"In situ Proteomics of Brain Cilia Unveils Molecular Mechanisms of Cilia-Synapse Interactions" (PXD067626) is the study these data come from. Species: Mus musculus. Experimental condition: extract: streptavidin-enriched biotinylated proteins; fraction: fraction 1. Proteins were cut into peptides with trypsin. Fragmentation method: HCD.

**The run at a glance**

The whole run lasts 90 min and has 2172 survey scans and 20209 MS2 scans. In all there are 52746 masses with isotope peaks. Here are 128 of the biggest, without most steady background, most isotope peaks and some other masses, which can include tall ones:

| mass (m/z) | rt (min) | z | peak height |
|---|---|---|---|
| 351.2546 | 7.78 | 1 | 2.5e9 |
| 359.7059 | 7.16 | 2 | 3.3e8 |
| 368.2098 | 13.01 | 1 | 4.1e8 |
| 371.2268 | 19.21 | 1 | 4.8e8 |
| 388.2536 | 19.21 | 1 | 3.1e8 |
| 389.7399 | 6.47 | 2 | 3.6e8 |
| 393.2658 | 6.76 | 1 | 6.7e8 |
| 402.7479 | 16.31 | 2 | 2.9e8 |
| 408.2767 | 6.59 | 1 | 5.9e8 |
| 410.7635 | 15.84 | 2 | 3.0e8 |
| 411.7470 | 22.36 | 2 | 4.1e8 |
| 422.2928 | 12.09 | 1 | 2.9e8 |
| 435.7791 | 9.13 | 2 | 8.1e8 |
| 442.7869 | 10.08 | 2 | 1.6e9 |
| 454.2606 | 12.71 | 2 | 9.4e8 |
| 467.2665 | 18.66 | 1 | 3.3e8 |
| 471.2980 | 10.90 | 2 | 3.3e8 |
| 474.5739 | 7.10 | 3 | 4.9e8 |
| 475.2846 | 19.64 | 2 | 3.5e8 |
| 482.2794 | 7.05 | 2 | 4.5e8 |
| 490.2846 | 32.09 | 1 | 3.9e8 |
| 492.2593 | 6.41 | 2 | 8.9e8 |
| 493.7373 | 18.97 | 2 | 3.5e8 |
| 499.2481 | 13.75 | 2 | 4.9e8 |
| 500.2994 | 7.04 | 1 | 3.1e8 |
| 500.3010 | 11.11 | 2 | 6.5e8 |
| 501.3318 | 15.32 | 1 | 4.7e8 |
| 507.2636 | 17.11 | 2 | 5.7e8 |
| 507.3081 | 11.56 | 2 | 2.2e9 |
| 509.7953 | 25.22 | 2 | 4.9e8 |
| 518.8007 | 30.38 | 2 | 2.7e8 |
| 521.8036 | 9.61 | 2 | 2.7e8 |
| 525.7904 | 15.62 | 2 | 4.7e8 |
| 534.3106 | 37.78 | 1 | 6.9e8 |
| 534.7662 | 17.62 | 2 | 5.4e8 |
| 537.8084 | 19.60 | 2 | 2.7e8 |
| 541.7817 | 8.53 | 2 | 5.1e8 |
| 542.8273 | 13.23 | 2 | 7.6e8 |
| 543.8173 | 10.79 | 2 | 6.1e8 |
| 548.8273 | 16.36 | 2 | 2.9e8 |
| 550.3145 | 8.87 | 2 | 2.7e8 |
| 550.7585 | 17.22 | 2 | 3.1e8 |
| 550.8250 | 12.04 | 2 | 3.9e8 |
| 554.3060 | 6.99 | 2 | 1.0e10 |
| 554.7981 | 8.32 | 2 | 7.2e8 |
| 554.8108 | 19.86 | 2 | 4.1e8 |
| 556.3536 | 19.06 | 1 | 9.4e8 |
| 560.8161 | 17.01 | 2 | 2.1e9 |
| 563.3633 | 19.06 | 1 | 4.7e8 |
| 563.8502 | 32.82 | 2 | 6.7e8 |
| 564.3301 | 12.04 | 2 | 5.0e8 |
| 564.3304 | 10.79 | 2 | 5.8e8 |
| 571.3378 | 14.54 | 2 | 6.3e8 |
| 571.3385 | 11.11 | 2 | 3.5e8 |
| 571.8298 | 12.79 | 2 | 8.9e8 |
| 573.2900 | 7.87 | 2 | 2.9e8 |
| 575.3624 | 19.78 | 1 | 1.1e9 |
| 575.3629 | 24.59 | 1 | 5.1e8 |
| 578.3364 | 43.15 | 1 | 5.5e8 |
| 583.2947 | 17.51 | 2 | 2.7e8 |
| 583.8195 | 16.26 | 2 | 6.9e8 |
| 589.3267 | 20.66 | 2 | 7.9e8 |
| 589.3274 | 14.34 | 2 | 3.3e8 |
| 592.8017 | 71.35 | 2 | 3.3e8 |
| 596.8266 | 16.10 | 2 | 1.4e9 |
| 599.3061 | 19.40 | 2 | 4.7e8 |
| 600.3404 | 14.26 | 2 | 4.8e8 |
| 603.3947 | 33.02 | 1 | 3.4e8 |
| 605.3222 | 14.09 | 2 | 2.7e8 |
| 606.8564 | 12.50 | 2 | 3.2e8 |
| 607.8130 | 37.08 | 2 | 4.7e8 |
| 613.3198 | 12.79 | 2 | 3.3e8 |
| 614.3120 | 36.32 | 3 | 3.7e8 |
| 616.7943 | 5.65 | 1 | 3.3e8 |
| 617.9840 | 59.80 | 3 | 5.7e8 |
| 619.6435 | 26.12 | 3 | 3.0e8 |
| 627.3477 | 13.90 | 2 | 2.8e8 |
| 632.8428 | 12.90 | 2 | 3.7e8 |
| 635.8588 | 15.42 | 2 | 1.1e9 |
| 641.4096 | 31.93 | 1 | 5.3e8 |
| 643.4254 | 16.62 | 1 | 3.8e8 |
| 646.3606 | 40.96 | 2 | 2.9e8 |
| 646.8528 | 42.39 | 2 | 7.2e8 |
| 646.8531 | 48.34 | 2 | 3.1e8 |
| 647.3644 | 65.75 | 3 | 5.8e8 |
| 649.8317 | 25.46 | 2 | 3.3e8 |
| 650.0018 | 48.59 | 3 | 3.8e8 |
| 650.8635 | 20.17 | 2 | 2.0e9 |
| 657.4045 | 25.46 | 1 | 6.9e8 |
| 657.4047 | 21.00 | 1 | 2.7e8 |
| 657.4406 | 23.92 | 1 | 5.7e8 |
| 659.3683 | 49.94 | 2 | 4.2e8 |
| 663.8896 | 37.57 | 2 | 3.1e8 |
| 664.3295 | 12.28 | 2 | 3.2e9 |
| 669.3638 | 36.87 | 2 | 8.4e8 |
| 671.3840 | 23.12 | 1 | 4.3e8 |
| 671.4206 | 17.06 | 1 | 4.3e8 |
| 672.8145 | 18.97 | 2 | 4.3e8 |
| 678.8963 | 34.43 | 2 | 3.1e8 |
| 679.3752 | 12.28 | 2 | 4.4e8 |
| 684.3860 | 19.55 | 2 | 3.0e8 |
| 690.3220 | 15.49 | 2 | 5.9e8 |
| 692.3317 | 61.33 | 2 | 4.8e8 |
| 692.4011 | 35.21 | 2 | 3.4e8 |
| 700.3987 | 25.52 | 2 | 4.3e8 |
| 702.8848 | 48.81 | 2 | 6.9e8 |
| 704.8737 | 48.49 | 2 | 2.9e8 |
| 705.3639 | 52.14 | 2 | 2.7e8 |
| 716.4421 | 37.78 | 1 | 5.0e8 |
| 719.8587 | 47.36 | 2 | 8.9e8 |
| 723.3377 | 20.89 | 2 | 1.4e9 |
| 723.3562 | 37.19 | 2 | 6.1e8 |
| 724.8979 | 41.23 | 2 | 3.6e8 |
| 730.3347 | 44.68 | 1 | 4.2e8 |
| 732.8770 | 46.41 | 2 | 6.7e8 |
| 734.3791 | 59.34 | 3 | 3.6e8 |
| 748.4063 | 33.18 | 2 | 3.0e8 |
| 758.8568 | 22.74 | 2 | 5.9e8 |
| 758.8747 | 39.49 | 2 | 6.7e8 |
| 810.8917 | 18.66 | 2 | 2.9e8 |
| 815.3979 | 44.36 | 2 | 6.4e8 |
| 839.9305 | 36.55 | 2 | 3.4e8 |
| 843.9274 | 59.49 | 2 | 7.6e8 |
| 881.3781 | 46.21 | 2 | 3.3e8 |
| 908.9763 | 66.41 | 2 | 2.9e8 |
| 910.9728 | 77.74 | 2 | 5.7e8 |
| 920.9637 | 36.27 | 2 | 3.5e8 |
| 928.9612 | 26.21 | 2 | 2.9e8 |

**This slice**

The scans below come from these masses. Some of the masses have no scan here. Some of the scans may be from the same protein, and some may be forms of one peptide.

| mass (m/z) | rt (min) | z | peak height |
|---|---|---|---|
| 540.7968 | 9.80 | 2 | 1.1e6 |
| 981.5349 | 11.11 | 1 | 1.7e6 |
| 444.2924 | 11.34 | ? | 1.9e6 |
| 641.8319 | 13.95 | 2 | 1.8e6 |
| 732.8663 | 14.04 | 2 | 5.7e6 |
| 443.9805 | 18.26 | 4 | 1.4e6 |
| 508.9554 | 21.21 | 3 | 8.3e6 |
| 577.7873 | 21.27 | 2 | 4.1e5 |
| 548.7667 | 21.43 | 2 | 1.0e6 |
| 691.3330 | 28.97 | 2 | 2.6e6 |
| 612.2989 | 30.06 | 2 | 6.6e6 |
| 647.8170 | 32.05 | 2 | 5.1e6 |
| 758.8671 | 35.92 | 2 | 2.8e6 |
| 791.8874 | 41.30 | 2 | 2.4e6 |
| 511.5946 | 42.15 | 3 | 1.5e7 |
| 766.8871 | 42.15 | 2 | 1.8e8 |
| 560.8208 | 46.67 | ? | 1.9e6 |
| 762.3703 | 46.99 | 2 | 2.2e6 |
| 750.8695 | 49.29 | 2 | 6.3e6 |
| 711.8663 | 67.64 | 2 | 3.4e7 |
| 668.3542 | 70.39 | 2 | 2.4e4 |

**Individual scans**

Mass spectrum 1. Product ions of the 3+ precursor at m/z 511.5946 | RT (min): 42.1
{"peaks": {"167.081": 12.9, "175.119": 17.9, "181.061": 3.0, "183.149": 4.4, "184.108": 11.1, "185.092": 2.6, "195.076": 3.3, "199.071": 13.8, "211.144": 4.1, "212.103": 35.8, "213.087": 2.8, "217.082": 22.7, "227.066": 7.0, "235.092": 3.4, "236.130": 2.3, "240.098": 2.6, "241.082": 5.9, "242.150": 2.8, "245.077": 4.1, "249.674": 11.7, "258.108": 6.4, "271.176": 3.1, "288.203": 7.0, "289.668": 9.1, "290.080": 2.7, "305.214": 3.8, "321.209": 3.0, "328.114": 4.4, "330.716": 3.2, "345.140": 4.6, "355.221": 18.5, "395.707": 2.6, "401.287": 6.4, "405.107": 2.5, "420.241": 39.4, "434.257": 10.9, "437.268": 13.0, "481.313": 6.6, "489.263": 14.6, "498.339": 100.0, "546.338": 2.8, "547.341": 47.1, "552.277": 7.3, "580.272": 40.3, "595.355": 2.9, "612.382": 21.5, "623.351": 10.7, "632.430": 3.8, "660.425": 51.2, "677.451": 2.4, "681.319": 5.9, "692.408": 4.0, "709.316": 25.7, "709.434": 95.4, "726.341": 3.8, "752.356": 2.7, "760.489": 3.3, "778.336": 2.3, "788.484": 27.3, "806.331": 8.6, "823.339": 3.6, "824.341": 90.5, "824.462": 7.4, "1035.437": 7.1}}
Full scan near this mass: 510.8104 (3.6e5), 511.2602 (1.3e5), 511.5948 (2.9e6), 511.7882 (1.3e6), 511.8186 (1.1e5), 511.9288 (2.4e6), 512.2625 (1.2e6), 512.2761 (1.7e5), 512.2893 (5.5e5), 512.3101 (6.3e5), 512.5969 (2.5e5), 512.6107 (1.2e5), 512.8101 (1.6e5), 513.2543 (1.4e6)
Top hit: (+304.21)-DC(+57.02)EDPNPLIR
Estimated probability: 99%
Also possible: nothing close
Identified fragments: 175.119 is y1; 288.203 is y2; 401.287 is y3; 498.339 is y4; 249.674 is y4++; 612.382 is y5; 709.434 is y6; 355.221 is y6++; 824.462 is y7; 420.241 is b1; 580.272 is b2; 709.316 is b3; 824.341 is b4; 1035.437 is b6; 271.176 is y2-NH3; 481.313 is y4-NH3; 595.355 is y5-NH3; 692.408 is y6-NH3; 806.331 is b4-H2O; 552.277 is a2; 681.319 is a3; 183.149 is internal PL-CO; 184.108 is internal PN-CO; 185.092 is internal DP-CO; 211.144 is internal PL; 212.103 is internal PN; 213.087 is internal DP; 217.082 is internal ED-CO; 227.066 is internal ED-H2O; 245.077 is internal ED; 290.080 is internal C(+57.02)E; 405.107 is internal C(+57.02)ED; 305.214 is cleaved tag

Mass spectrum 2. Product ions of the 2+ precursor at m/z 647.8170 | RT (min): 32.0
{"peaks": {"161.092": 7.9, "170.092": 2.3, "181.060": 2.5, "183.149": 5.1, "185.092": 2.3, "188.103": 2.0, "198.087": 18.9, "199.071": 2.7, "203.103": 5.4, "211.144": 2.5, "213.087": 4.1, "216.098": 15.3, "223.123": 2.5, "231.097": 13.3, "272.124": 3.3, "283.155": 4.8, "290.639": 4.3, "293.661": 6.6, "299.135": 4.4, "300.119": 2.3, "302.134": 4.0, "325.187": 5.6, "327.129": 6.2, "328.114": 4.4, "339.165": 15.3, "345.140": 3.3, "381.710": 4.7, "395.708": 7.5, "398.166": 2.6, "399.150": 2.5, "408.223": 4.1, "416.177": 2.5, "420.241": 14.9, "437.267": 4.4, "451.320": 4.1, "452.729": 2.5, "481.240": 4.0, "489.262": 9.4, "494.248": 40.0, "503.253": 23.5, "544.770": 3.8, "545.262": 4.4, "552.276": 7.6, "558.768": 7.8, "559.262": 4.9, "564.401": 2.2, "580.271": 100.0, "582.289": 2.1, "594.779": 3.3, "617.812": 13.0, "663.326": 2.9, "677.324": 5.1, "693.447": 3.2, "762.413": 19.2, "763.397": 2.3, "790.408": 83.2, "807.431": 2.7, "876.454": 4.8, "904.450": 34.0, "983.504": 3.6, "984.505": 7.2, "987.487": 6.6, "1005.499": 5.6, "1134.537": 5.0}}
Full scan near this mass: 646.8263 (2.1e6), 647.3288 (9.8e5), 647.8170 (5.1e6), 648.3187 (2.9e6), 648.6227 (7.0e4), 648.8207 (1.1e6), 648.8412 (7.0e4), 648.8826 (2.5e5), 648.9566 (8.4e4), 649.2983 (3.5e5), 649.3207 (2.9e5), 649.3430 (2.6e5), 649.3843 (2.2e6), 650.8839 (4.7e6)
Top hit: (+304.21)-DC(+57.02)PLNTEAA
Estimated probability: 99%
Also possible: nothing close
Identified fragments: 161.092 is y2; 420.241 is b1; 580.271 is b2; 677.324 is b3; 790.408 is b4; 904.450 is b5; 1005.499 is b6; 1134.537 is b7; 272.124 is y3-H2O; 987.487 is b6-H2O; 552.276 is a2; 762.413 is a4; 876.454 is a5; 183.149 is internal PL-CO; 188.103 is internal NT-CO; 198.087 is internal NT-H2O; 203.103 is internal TE-CO; 211.144 is internal PL; 213.087 is internal TE-H2O; 216.098 is internal NT; 231.097 is internal TE; 302.134 is internal TEA; 325.187 is internal PLN; 327.129 is internal NTE-H2O; 345.140 is internal NTE; 416.177 is internal NTEA

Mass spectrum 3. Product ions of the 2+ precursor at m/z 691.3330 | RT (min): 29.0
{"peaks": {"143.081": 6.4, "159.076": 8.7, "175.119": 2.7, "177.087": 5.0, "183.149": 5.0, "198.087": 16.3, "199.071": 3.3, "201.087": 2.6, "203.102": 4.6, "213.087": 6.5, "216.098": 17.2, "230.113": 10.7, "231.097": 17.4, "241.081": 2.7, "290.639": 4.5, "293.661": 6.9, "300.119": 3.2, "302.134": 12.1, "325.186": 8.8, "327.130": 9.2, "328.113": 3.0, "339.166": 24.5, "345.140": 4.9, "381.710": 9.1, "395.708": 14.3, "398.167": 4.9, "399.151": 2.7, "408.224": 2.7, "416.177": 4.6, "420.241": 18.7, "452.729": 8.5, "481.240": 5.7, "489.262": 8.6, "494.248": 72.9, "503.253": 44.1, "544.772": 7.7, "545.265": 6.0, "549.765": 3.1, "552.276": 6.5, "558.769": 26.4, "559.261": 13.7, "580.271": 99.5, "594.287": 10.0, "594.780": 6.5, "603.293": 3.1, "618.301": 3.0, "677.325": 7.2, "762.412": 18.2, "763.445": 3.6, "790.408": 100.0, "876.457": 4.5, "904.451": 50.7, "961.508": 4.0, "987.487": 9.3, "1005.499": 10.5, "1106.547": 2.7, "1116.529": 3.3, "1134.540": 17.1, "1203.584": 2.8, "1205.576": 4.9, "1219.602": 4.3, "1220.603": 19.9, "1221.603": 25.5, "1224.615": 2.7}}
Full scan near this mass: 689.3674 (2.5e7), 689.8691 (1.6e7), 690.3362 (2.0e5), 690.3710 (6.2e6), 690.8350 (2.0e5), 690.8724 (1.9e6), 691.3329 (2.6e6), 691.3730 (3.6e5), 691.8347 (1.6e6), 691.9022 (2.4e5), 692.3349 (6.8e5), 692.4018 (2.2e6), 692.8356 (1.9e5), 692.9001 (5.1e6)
Relative to scan 2, the neutral mass is about 87.03 Da heavier. Recurring here: that scan's b1, b2, b3, b4, b5, b6 and b7.
Top hit: (+304.21)-DC(+57.02)PLNTEAAS
Estimated probability: 99%
Also possible: nothing close
Identified fragments: 177.087 is y2; 420.241 is b1; 580.271 is b2; 677.325 is b3; 790.408 is b4; 904.451 is b5; 1005.499 is b6; 1134.540 is b7; 1205.576 is b8; 159.076 is y2-H2O; 230.113 is y3-H2O; 987.487 is b6-H2O; 1116.529 is b7-H2O; 552.276 is a2; 762.412 is a4; 876.457 is a5; 1106.547 is a7; 143.081 is internal AA; 198.087 is internal NT-H2O; 201.087 is internal EA; 203.102 is internal TE-CO; 213.087 is internal TE-H2O; 216.098 is internal NT; 231.097 is internal TE; 302.134 is internal TEA; 325.186 is internal PLN; 327.130 is internal NTE-H2O; 345.140 is internal NTE; 416.177 is internal NTEA

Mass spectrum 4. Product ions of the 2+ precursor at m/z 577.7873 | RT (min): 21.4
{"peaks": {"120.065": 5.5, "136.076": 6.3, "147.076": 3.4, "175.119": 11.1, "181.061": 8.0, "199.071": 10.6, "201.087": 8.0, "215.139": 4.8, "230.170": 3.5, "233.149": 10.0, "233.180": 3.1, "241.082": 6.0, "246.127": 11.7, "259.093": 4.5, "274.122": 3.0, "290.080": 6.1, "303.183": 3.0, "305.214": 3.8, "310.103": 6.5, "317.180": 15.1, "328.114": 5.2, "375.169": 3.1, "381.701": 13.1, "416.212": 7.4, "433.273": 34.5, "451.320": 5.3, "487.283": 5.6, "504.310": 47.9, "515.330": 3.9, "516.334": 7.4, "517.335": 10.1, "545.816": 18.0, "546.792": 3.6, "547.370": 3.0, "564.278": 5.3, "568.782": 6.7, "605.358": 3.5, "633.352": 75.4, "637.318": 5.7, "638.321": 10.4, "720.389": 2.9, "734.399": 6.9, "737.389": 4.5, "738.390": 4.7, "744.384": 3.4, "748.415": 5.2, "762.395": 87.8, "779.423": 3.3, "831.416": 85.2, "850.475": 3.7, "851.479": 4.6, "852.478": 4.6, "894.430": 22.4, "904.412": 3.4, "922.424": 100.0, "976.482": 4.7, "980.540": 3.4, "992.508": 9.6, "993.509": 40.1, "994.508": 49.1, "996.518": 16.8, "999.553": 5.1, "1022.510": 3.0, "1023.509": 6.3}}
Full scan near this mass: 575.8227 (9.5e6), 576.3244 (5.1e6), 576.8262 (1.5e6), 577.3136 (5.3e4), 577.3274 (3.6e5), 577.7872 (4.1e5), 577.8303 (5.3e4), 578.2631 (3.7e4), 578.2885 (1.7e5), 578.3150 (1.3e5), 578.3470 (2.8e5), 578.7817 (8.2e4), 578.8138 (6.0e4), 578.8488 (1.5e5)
Top hit: (+304.21)-QAEEC(+57.02)IT
Estimated probability: 99%
Also possible: nothing close
Identified fragments: 120.065 is y1; 233.149 is y2; 433.273 is b1; 504.310 is b2; 633.352 is b3; 762.395 is b4; 922.424 is b5; 215.139 is y2-H2O; 375.169 is y3-H2O; 487.283 is b2-NH3; 744.384 is b4-H2O; 904.412 is b5-H2O; 605.358 is a3; 734.399 is a4; 894.430 is a5; 568.782 is precursor-H2O++; 201.087 is internal AE; 241.082 is internal EE-H2O; 246.127 is internal C(+57.02)I-CO; 259.093 is internal EE; 274.122 is internal C(+57.02)I; 290.080 is internal EC(+57.02); 305.214 is cleaved tag

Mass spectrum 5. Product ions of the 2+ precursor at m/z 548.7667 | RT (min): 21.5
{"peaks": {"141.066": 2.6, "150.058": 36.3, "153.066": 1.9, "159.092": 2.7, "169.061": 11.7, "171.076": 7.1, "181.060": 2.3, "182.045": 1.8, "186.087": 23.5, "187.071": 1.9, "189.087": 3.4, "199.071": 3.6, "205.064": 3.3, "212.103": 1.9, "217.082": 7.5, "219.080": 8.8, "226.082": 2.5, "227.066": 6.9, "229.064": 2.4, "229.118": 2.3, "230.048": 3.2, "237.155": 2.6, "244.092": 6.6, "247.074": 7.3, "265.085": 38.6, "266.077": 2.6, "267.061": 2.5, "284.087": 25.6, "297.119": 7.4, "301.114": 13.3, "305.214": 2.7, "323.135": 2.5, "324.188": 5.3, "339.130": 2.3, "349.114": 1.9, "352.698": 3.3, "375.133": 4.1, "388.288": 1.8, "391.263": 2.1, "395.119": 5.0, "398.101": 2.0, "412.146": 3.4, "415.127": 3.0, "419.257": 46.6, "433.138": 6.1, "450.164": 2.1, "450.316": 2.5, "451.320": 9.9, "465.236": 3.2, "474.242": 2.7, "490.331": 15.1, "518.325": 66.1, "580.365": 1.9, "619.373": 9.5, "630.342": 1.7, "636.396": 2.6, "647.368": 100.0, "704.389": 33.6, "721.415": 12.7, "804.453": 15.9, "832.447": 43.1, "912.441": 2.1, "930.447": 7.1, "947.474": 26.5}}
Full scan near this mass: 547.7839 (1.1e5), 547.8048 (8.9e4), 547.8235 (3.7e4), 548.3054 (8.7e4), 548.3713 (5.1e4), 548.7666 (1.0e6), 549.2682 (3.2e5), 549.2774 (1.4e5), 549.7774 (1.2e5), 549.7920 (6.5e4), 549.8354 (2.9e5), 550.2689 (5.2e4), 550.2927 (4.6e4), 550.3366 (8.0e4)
Top hit: (+304.21)-NVEGQDM
Estimated probability: 99%
Also possible: nothing close
Identified fragments: 150.058 is y1; 265.085 is y2; 450.164 is y4; 419.257 is b1; 518.325 is b2; 647.368 is b3; 704.389 is b4; 832.447 is b5; 947.474 is b6; 247.074 is y2-H2O; 375.133 is y3-H2O; 433.138 is y4-NH3; 630.342 is b3-NH3; 930.447 is b6-NH3; 391.263 is a1; 490.331 is a2; 619.373 is a3; 804.453 is a5; 169.061 is internal EG-H2O; 186.087 is internal GQ; 187.071 is internal EG; 229.118 is internal VE; 244.092 is internal QD; 301.114 is internal GQD; 305.214 is cleaved tag

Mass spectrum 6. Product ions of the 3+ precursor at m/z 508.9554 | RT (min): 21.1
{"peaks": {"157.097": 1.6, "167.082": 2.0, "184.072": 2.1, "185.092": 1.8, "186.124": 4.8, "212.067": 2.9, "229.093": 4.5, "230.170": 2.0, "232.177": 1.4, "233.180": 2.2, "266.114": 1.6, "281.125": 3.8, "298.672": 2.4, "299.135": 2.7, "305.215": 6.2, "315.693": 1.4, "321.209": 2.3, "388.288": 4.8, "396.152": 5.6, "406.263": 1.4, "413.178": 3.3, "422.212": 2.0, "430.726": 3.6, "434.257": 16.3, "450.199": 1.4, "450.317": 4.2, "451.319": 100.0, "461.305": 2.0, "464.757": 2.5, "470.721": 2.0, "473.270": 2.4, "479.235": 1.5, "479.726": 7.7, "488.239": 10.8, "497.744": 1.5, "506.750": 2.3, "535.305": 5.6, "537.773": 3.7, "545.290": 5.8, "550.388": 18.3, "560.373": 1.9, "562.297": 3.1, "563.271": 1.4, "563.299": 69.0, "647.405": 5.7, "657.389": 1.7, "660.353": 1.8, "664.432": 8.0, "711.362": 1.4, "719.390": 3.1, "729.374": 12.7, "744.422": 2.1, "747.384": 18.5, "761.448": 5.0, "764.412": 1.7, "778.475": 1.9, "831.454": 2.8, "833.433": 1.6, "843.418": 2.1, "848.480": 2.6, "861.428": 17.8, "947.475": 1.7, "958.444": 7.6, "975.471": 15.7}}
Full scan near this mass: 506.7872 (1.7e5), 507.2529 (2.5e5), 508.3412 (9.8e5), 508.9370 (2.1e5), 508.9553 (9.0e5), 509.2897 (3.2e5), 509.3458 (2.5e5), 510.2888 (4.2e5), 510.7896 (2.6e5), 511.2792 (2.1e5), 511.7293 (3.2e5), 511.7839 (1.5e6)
Top hit: (+304.21)-EEPSNNVK(+304.21)
Estimated probability: 99%
Also possible: nothing close
Identified fragments: 451.319 is y1; 550.388 is y2; 664.432 is y3; 778.475 is y4; 434.257 is b1; 563.299 is b2; 660.353 is b3; 747.384 is b4; 861.428 is b5; 975.471 is b6; 647.405 is y3-NH3; 761.448 is y4-NH3; 848.480 is y5-NH3; 473.270 is y6-NH3++; 545.290 is b2-H2O; 729.374 is b4-H2O; 843.418 is b5-H2O; 958.444 is b6-NH3; 406.263 is a1; 535.305 is a2; 719.390 is a4; 833.433 is a5; 947.475 is a6; 157.097 is internal PS-CO; 167.082 is internal PS-H2O; 185.092 is internal PS; 229.093 is internal NN; 281.125 is internal PSN-H2O; 299.135 is internal PSN; 413.178 is internal PSNN; 305.215 is cleaved tag

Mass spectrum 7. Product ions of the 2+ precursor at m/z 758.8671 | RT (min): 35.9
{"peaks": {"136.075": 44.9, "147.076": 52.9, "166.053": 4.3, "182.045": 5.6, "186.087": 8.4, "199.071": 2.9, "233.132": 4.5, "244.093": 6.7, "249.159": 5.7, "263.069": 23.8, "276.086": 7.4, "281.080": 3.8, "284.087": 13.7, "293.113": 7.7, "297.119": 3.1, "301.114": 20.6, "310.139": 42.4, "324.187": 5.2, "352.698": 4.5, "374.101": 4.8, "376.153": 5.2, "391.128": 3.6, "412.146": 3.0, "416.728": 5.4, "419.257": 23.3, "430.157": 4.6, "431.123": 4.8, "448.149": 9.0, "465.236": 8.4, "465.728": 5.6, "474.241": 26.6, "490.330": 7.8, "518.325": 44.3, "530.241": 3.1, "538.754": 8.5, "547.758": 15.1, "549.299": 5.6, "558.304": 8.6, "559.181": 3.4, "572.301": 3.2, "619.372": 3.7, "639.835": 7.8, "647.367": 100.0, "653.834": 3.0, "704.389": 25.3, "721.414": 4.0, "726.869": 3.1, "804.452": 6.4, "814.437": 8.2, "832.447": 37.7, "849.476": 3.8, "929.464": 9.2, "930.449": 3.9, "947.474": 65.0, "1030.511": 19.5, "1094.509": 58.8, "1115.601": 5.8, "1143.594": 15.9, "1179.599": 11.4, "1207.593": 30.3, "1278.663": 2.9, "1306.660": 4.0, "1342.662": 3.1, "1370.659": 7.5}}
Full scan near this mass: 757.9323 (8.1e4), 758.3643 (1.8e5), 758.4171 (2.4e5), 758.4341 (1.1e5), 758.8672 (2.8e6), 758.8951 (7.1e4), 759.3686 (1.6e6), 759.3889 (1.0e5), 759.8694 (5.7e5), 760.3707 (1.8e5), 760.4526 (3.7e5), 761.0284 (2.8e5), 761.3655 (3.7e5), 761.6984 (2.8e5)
Against scan 5, this peptide measures about 420.20 Da heavier. The peaks in common include scan 5's b1, b2, b3, b4, b5 and b6.
Top hit: (+304.21)-NVEGQDM(+15.99)LYQ
Estimated probability: 99%
Also possible: nothing close
Identified fragments: 147.076 is y1; 310.139 is y2; 419.257 is b1; 518.325 is b2; 647.367 is b3; 704.389 is b4; 832.447 is b5; 947.474 is b6; 1094.509 is b7; 1207.593 is b8; 1370.659 is b9; 293.113 is y2-NH3; 814.437 is b5-H2O; 929.464 is b6-H2O; 930.449 is b6-NH3; 1030.511 is b7-CH4SO; 1143.594 is b8-CH4SO; 1306.660 is b9-CH4SO; 490.330 is a2; 619.372 is a3; 804.452 is a5; 1179.599 is a8; 1342.662 is a9; 726.869 is precursor-CH4SO++; 186.087 is internal GQ; 244.093 is internal QD; 263.069 is internal DM(+15.99); 301.114 is internal GQD; 376.153 is internal DM(+15.99)L; 391.128 is internal QDM(+15.99); 430.157 is internal EGQD; 448.149 is internal GQDM(+15.99); 136.075 is imm Y

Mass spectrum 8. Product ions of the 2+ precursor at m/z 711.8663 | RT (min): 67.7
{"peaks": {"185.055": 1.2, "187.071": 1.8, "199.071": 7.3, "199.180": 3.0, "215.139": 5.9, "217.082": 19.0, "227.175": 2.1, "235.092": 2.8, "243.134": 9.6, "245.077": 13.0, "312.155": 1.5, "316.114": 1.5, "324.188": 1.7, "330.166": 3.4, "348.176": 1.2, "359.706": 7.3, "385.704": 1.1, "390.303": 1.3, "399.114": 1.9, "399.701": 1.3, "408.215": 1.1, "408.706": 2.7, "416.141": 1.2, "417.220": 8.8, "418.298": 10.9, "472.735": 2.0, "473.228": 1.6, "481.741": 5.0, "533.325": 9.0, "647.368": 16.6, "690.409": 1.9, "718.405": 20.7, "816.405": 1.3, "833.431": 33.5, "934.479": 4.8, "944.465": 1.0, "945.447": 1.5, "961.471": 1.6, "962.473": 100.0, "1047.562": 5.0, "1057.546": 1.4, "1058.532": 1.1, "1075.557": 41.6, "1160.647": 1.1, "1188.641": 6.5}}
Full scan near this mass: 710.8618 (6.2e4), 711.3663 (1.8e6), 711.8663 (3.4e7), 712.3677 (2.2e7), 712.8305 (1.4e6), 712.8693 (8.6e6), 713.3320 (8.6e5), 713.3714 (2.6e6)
Top hit: (+304.21)-IDNADELLES
Estimated probability: 99%
Also possible: nothing close
Identified fragments: 235.092 is y2; 348.176 is y3; 418.298 is b1; 533.325 is b2; 647.368 is b3; 718.405 is b4; 833.431 is b5; 962.473 is b6; 1075.557 is b7; 1188.641 is b8; 217.082 is y2-H2O; 330.166 is y3-H2O; 816.405 is b5-NH3; 944.465 is b6-H2O; 945.447 is b6-NH3; 1057.546 is b7-H2O; 1058.532 is b7-NH3; 390.303 is a1; 690.409 is a4; 934.479 is a6; 1047.562 is a7; 1160.647 is a8; 187.071 is internal AD; 199.180 is internal LL-CO; 215.139 is internal EL-CO; 227.175 is internal LL; 243.134 is internal EL; 245.077 is internal DE; 316.114 is internal ADE; 416.141 is internal DNAD

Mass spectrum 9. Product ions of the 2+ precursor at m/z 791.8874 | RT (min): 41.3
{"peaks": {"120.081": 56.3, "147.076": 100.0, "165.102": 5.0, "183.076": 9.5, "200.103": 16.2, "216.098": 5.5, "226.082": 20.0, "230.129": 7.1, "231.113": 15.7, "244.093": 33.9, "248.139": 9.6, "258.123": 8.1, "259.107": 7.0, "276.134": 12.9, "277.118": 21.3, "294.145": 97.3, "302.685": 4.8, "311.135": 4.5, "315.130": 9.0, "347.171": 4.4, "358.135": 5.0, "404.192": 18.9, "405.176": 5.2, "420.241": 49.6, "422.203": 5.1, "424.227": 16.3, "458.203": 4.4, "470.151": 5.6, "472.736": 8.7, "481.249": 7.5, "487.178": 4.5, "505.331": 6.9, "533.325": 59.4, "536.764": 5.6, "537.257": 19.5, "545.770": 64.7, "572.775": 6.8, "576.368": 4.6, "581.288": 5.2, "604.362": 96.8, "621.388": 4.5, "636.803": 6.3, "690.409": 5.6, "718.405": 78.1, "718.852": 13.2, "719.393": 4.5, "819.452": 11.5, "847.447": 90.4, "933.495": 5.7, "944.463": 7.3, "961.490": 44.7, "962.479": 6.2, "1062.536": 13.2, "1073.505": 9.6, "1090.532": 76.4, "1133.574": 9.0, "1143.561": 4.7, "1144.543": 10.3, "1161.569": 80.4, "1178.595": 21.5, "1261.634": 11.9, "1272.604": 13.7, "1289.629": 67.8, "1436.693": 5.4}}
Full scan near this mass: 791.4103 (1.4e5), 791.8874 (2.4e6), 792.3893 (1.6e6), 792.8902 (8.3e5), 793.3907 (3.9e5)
Top hit: (+304.21)-DIANENEAQFQ
Estimated probability: 99%
Also possible: nothing close
Identified fragments: 147.076 is y1; 294.145 is y2; 422.203 is y3; 420.241 is b1; 533.325 is b2; 604.362 is b3; 718.405 is b4; 847.447 is b5; 961.490 is b6; 1090.532 is b7; 1161.569 is b8; 1289.629 is b9; 1436.693 is b10; 276.134 is y2-H2O; 277.118 is y2-NH3; 404.192 is y3-H2O; 405.176 is y3-NH3; 944.463 is b6-NH3; 1073.505 is b7-NH3; 1143.561 is b8-H2O; 1144.543 is b8-NH3; 1272.604 is b9-NH3; 505.331 is a2; 576.368 is a3; 690.409 is a4; 819.452 is a5; 933.495 is a6; 1062.536 is a7; 1133.574 is a8; 1261.634 is a9; 200.103 is internal AQ; 216.098 is internal NE-CO; 226.082 is internal NE-H2O; 244.093 is internal NE; 315.130 is internal ANE; 347.171 is internal AQF; 358.135 is internal NEN; 487.178 is internal NENE; 120.081 is imm F

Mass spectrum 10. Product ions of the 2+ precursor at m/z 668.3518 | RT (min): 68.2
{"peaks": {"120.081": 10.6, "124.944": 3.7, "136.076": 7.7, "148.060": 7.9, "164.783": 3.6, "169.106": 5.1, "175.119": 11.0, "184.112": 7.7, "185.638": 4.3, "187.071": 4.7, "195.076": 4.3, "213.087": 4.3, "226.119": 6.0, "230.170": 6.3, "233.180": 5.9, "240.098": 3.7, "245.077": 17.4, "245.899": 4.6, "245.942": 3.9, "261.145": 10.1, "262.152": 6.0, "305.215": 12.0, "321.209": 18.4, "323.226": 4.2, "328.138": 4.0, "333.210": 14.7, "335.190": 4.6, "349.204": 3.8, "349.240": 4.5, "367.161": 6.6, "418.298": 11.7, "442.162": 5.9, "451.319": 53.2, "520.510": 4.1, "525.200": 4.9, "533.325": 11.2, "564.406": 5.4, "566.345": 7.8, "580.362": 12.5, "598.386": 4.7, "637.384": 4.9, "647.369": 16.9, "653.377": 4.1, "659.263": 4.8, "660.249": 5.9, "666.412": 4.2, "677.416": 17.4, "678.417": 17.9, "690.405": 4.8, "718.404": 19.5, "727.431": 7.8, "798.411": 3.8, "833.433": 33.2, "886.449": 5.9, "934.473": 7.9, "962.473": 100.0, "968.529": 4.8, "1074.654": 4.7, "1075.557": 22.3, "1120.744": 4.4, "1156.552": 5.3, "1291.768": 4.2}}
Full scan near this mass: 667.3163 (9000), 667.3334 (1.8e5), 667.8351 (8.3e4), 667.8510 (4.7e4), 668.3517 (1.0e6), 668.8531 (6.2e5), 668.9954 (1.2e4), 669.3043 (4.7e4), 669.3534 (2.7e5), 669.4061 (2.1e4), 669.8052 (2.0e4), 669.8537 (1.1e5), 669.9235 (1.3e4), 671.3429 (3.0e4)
Relative to scan 8, the neutral mass is about 87.03 Da lighter. Shared peaks include scan 8's b1, b2, b3, b4, b5, b6 and b7. Moved by the same mass: that scan's y2 to 148.060 (y1 here), y3 to 261.145 (y2 here).
Top hit: (+304.21)-IDNADELLE
Estimated probability: 99%
Also possible: nothing close
Identified fragments: 148.060 is y1; 261.145 is y2; 418.298 is b1; 533.325 is b2; 647.369 is b3; 718.404 is b4; 833.433 is b5; 962.473 is b6; 1075.557 is b7; 690.405 is a4; 934.473 is a6; 305.215 is cleaved tag

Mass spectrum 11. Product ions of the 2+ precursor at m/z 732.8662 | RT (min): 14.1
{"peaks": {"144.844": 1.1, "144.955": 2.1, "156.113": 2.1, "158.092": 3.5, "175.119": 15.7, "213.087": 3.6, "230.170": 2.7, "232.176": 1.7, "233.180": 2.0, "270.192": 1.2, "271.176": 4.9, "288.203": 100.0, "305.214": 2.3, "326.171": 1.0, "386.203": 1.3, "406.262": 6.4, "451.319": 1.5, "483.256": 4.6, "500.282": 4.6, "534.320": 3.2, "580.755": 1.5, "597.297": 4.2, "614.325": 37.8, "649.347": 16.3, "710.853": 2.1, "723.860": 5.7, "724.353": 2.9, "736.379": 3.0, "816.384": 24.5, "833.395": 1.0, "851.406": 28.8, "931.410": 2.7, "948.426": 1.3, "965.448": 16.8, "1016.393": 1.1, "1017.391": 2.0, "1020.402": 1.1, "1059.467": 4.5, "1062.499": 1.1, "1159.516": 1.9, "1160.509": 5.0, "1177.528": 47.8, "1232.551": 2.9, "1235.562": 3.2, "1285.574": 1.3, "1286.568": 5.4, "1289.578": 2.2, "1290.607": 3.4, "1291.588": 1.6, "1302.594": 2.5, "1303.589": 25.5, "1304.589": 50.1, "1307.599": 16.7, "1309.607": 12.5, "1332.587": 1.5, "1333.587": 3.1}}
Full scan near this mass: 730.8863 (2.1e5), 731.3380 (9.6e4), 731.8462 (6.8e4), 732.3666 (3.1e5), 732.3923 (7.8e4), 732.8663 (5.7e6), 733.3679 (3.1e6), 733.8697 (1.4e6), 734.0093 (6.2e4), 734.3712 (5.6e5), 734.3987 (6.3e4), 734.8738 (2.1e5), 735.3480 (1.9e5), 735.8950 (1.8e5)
Top hit: (+304.21)-TQDSDNPDLR
Estimated probability: 99%
Also possible: nothing close
Identified fragments: 175.119 is y1; 288.203 is y2; 500.282 is y4; 614.325 is y5; 816.384 is y7; 931.410 is y8; 1059.467 is y9; 406.262 is b1; 534.320 is b2; 649.347 is b3; 736.379 is b4; 851.406 is b5; 965.448 is b6; 1062.499 is b7; 1177.528 is b8; 1290.607 is b9; 158.092 is y1-NH3; 270.192 is y2-H2O; 271.176 is y2-NH3; 386.203 is y3-NH3; 483.256 is y4-NH3; 597.297 is y5-NH3; 833.395 is b5-H2O; 948.426 is b6-NH3; 1159.516 is b8-H2O; 1160.509 is b8-NH3; 723.860 is precursor-H2O++; 724.353 is precursor-NH3++; 213.087 is internal PD; 326.171 is internal PDL; 305.214 is cleaved tag

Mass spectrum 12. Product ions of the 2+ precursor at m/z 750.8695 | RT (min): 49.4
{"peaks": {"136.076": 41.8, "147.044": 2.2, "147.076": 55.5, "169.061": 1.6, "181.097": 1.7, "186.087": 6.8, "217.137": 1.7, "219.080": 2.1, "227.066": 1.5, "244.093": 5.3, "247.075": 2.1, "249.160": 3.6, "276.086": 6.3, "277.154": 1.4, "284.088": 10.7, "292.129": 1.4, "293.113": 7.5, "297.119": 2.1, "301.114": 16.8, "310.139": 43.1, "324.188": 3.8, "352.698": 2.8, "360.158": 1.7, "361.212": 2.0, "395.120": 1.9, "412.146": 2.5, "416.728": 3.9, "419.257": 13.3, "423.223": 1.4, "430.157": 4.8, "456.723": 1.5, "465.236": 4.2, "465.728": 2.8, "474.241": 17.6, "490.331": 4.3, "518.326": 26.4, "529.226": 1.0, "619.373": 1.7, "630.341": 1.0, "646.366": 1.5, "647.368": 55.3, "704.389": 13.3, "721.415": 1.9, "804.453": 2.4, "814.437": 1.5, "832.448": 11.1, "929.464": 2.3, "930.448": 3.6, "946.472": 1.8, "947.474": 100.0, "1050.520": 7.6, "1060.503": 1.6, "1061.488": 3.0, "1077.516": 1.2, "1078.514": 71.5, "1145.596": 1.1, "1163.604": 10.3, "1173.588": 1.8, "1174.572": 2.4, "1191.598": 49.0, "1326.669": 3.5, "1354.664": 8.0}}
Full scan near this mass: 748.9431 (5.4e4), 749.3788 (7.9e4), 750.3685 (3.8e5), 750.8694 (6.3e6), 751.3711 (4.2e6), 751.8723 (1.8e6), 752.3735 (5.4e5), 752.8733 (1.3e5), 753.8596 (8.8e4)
Against scan 7, this peptide measures about 16.00 Da lighter. Recurring here: scan 7's b1, b2, b3, b4, b5, b6, y1 and y2. Moved by the same mass: scan 7's b7 to 1078.514, b8 to 1191.598, b9 to 1354.664.
Top hit: (+304.21)-NVEGQDMLYQ
Estimated probability: 99%
Also possible: nothing close
Identified fragments: 147.076 is y1; 310.139 is y2; 423.223 is y3; 419.257 is b1; 518.326 is b2; 647.368 is b3; 704.389 is b4; 832.448 is b5; 947.474 is b6; 1078.514 is b7; 1191.598 is b8; 1354.664 is b9; 292.129 is y2-H2O; 293.113 is y2-NH3; 630.341 is b3-NH3; 814.437 is b5-H2O; 929.464 is b6-H2O; 930.448 is b6-NH3; 1060.503 is b7-H2O; 1061.488 is b7-NH3; 1173.588 is b8-H2O; 1174.572 is b8-NH3; 490.331 is a2; 619.373 is a3; 804.453 is a5; 1050.520 is a7; 1163.604 is a8; 1326.669 is a9; 186.087 is internal GQ; 219.080 is internal DM-CO; 244.093 is internal QD; 247.075 is internal DM; 249.160 is internal LY-CO; 277.154 is internal LY; 301.114 is internal GQD; 360.158 is internal DML; 430.157 is internal EGQD; 136.076 is imm Y

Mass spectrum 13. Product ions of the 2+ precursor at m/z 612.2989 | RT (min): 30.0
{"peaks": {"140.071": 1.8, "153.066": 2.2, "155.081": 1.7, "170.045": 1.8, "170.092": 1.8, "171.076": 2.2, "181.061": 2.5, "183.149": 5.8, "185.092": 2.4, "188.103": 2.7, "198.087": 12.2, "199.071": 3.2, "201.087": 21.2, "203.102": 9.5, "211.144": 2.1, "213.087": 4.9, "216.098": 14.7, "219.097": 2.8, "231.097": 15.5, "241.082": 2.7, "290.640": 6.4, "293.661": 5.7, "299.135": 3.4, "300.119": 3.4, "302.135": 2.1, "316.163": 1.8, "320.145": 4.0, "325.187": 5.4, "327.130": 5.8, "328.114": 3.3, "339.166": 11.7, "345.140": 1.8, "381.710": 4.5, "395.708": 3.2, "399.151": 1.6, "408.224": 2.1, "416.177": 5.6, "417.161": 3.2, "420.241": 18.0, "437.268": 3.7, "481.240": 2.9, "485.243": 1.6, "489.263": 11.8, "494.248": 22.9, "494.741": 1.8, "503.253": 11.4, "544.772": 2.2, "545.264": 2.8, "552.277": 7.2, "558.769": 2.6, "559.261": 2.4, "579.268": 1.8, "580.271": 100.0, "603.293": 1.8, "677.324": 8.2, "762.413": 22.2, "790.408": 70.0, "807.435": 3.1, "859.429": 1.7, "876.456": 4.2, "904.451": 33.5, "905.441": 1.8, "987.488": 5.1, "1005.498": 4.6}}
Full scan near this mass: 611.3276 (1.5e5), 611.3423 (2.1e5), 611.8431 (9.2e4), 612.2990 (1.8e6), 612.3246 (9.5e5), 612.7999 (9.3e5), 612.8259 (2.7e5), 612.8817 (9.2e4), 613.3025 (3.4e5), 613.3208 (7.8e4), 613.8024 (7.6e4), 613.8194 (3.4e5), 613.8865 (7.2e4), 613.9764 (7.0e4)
Compared with scan 2, this peptide measures about 71.04 Da lighter. Recurring here: scan 2's b1, b2, b3, b4, b5 and b6.
Top hit: (+304.21)-DC(+57.02)PLNTEA
Estimated probability: 99%
Also possible: nothing close
Identified fragments: 219.097 is y2; 320.145 is y3; 420.241 is b1; 580.271 is b2; 677.324 is b3; 790.408 is b4; 904.451 is b5; 1005.498 is b6; 201.087 is y2-H2O; 302.135 is y3-H2O; 416.177 is y4-H2O; 417.161 is y4-NH3; 987.488 is b6-H2O; 552.277 is a2; 762.413 is a4; 876.456 is a5; 603.293 is precursor-H2O++; 183.149 is internal PL-CO; 188.103 is internal NT-CO; 198.087 is internal NT-H2O; 203.102 is internal TE-CO; 211.144 is internal PL; 213.087 is internal TE-H2O; 216.098 is internal NT; 231.097 is internal TE; 325.187 is internal PLN; 327.130 is internal NTE-H2O; 345.140 is internal NTE

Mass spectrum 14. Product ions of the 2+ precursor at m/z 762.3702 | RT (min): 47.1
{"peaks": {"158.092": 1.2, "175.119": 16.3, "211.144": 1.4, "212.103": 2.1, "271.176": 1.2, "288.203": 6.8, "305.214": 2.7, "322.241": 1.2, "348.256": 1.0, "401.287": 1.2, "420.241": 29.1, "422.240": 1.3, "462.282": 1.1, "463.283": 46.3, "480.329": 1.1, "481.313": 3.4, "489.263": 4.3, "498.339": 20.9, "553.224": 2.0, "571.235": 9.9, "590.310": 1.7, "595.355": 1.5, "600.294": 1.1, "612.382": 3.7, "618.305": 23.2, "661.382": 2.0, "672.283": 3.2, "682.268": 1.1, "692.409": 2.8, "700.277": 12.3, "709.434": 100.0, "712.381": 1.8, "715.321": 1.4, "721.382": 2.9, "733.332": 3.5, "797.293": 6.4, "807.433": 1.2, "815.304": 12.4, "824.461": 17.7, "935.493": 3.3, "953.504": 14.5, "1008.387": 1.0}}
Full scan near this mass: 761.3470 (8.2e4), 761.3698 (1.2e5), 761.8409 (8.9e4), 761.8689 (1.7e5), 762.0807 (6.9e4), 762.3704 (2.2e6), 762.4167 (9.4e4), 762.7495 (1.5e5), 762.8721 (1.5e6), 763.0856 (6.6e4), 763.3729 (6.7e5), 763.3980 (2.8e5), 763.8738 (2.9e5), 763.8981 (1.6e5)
Against scan 1, the neutral mass is about 9.04 Da lighter. Recurring here: that scan's b1, y1, y2, y3, y4, y5, y6 and y7. Moved by the same mass: that scan's b2 to 571.235, b3 to 700.277, b4 to 815.304.
Top hit: (+304.21)-DC(+47.98)EDPNPLIR
Estimated probability: 90%
Also possible: nothing close
Identified fragments: 175.119 is y1; 288.203 is y2; 401.287 is y3; 498.339 is y4; 612.382 is y5; 709.434 is y6; 824.461 is y7; 953.504 is y8; 420.241 is b1; 571.235 is b2; 700.277 is b3; 815.304 is b4; 158.092 is y1-NH3; 271.176 is y2-NH3; 480.329 is y4-H2O; 481.313 is y4-NH3; 595.355 is y5-NH3; 692.409 is y6-NH3; 807.433 is y7-NH3; 935.493 is y8-H2O; 553.224 is b2-H2O; 682.268 is b3-H2O; 797.293 is b4-H2O; 1008.387 is b6-H2O; 672.283 is a3; 211.144 is internal PL; 212.103 is internal PN; 422.240 is internal PNPL; 305.214 is cleaved tag

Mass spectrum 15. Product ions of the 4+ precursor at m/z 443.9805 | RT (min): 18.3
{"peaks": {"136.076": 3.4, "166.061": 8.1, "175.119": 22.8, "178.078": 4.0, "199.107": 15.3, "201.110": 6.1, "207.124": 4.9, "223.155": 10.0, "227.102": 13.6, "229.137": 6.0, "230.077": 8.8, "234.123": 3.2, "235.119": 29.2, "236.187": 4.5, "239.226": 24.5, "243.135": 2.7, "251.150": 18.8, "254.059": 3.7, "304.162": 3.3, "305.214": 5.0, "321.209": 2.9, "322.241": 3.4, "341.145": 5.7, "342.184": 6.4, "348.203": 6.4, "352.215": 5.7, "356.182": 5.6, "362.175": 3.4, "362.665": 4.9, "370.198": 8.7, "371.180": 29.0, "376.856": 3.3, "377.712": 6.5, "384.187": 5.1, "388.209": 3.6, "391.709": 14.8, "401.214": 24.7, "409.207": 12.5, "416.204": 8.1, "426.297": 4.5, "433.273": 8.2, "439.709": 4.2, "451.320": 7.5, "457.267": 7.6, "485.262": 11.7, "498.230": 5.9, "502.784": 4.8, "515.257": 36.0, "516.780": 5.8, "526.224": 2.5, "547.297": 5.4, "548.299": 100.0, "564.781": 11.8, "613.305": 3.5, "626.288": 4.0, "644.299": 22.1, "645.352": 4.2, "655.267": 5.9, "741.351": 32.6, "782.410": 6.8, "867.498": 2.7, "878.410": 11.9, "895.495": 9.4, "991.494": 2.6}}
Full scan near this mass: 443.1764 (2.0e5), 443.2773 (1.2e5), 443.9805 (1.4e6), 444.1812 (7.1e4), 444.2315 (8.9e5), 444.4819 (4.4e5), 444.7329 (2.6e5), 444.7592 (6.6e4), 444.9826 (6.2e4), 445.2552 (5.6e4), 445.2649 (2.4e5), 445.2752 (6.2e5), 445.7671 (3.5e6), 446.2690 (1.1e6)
Top hit: (+304.21)-QDPHLHPENPER
Estimated probability: 99%
Also possible: nothing close
Identified fragments: 175.119 is y1; 304.162 is y2; 401.214 is y3; 201.110 is y3++; 515.257 is y4; 644.299 is y5; 741.351 is y6; 371.180 is y6++; 878.410 is y7; 439.709 is y7++; 991.494 is y8; 564.781 is y9++; 376.856 is y9+++; 613.305 is y10++; 409.207 is y10+++; 433.273 is b1; 548.299 is b2; 645.352 is b3; 782.410 is b4; 391.709 is b4++; 895.495 is b5; 516.780 is b6++; 384.187 is y3-NH3; 498.230 is y4-NH3; 626.288 is y5-H2O; 362.175 is y6-H2O++; 362.665 is y6-NH3++; 867.498 is a5; 199.107 is internal PE-CO; 207.124 is internal PH-CO; 223.155 is internal HL-CO; 227.102 is internal PE; 235.119 is internal PH; 251.150 is internal HL; 341.145 is internal PEN; 348.203 is internal PHL; 388.209 is internal HLH; 485.262 is internal PHLH; 305.214 is cleaved tag

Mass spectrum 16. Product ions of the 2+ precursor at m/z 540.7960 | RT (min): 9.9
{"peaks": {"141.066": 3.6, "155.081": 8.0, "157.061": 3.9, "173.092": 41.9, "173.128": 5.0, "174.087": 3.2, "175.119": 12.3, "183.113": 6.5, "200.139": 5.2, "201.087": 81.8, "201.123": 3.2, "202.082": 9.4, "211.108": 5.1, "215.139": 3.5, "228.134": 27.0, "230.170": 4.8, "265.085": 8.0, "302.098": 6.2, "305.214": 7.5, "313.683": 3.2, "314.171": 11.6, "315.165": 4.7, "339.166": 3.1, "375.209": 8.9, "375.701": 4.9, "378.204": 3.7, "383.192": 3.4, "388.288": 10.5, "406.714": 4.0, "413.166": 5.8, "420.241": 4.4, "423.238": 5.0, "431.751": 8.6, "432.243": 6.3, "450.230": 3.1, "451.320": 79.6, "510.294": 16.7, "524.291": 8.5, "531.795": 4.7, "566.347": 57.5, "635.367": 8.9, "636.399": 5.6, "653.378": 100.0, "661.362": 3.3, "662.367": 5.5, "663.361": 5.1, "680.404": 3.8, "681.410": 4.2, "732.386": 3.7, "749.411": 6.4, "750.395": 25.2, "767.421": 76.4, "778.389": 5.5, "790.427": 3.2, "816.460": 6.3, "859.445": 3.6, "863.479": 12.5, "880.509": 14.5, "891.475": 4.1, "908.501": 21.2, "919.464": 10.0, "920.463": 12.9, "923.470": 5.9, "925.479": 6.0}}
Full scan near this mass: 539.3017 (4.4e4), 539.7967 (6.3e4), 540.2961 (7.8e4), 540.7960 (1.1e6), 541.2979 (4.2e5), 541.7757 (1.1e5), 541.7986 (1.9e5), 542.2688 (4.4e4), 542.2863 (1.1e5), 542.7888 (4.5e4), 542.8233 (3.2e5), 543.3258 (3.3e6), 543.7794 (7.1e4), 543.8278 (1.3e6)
Top hit: AELNSDK(+304.21)
Estimated probability: 98%
Also possible: nothing close
Identified fragments: 451.320 is y1; 566.347 is y2; 653.378 is y3; 767.421 is y4; 880.509 is y5; 201.087 is b2; 314.171 is b3; 635.367 is y3-H2O; 749.411 is y4-H2O; 750.395 is y4-NH3; 375.209 is y4-H2O++; 375.701 is y4-NH3++; 863.479 is y5-NH3; 431.751 is y5-H2O++; 432.243 is y5-NH3++; 173.092 is a2; 531.795 is precursor-H2O++; 174.087 is internal NS-CO; 200.139 is internal LN-CO; 202.082 is internal NS; 228.134 is internal LN; 315.165 is internal LNS; 305.214 is cleaved tag

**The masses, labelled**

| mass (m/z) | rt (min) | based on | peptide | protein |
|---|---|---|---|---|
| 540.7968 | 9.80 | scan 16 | AELNSDK(+304.21) | Ap1b1 |
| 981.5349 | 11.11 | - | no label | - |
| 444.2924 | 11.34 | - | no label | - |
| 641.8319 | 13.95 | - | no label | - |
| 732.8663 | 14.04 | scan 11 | (+304.21)-TQDSDNPDLR | Ap1b1 (or a close relative) |
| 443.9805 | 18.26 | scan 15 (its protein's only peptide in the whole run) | (+304.21)-QDPHLHPENPER | Mrpl28 (rests on one peptide) |
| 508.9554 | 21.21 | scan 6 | (+304.21)-EEPSNNVK(+304.21) | Kpnb1 |
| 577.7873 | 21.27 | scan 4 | (+304.21)-QAEEC(+57.02)IT | Lancl1 |
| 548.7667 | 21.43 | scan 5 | (+304.21)-NVEGQDM | Ap1b1 (or a close relative) |
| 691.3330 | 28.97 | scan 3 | (+304.21)-DC(+57.02)PLNTEAAS | Ap1b1 |
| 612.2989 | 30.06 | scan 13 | (+304.21)-DC(+57.02)PLNTEA | Ap1b1 |
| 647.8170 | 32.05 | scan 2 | (+304.21)-DC(+57.02)PLNTEAA | Ap1b1 |
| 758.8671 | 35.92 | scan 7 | (+304.21)-NVEGQDM(+15.99)LYQ | Ap1b1 (or a close relative) |
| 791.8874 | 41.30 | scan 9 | (+304.21)-DIANENEAQFQ | Ap1b1 |
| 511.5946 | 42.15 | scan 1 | (+304.21)-DC(+57.02)EDPNPLIR | Ap1b1 (or a close relative) |
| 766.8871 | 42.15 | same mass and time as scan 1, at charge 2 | (+304.21)-DC(+57.02)EDPNPLIR | Ap1b1 (or a close relative) |
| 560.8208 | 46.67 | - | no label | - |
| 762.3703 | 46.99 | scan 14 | (+304.21)-DC(+47.98)EDPNPLIR | Ap1b1 (or a close relative) |
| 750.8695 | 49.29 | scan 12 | (+304.21)-NVEGQDMLYQ | Ap1b1 (or a close relative) |
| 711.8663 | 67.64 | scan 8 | (+304.21)-IDNADELLES | Ap1b1 (or a close relative) |
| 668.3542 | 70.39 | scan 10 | (+304.21)-IDNADELLE | Ap1b1 (or a close relative) |

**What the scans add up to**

- Scans 1, 2, 3, 5, 7, 8, 9, 10, 11, 12, 13, 14 and 16: 11 peptides of AP-1 complex subunit beta-1 (Ap1b1, O35643). These scans cover residues 20-26, 94-103, 459-468, 511-520, 849-859, 862-871 and 886-895 of its 943 residues. 6 of the peptides could also come from a close relative.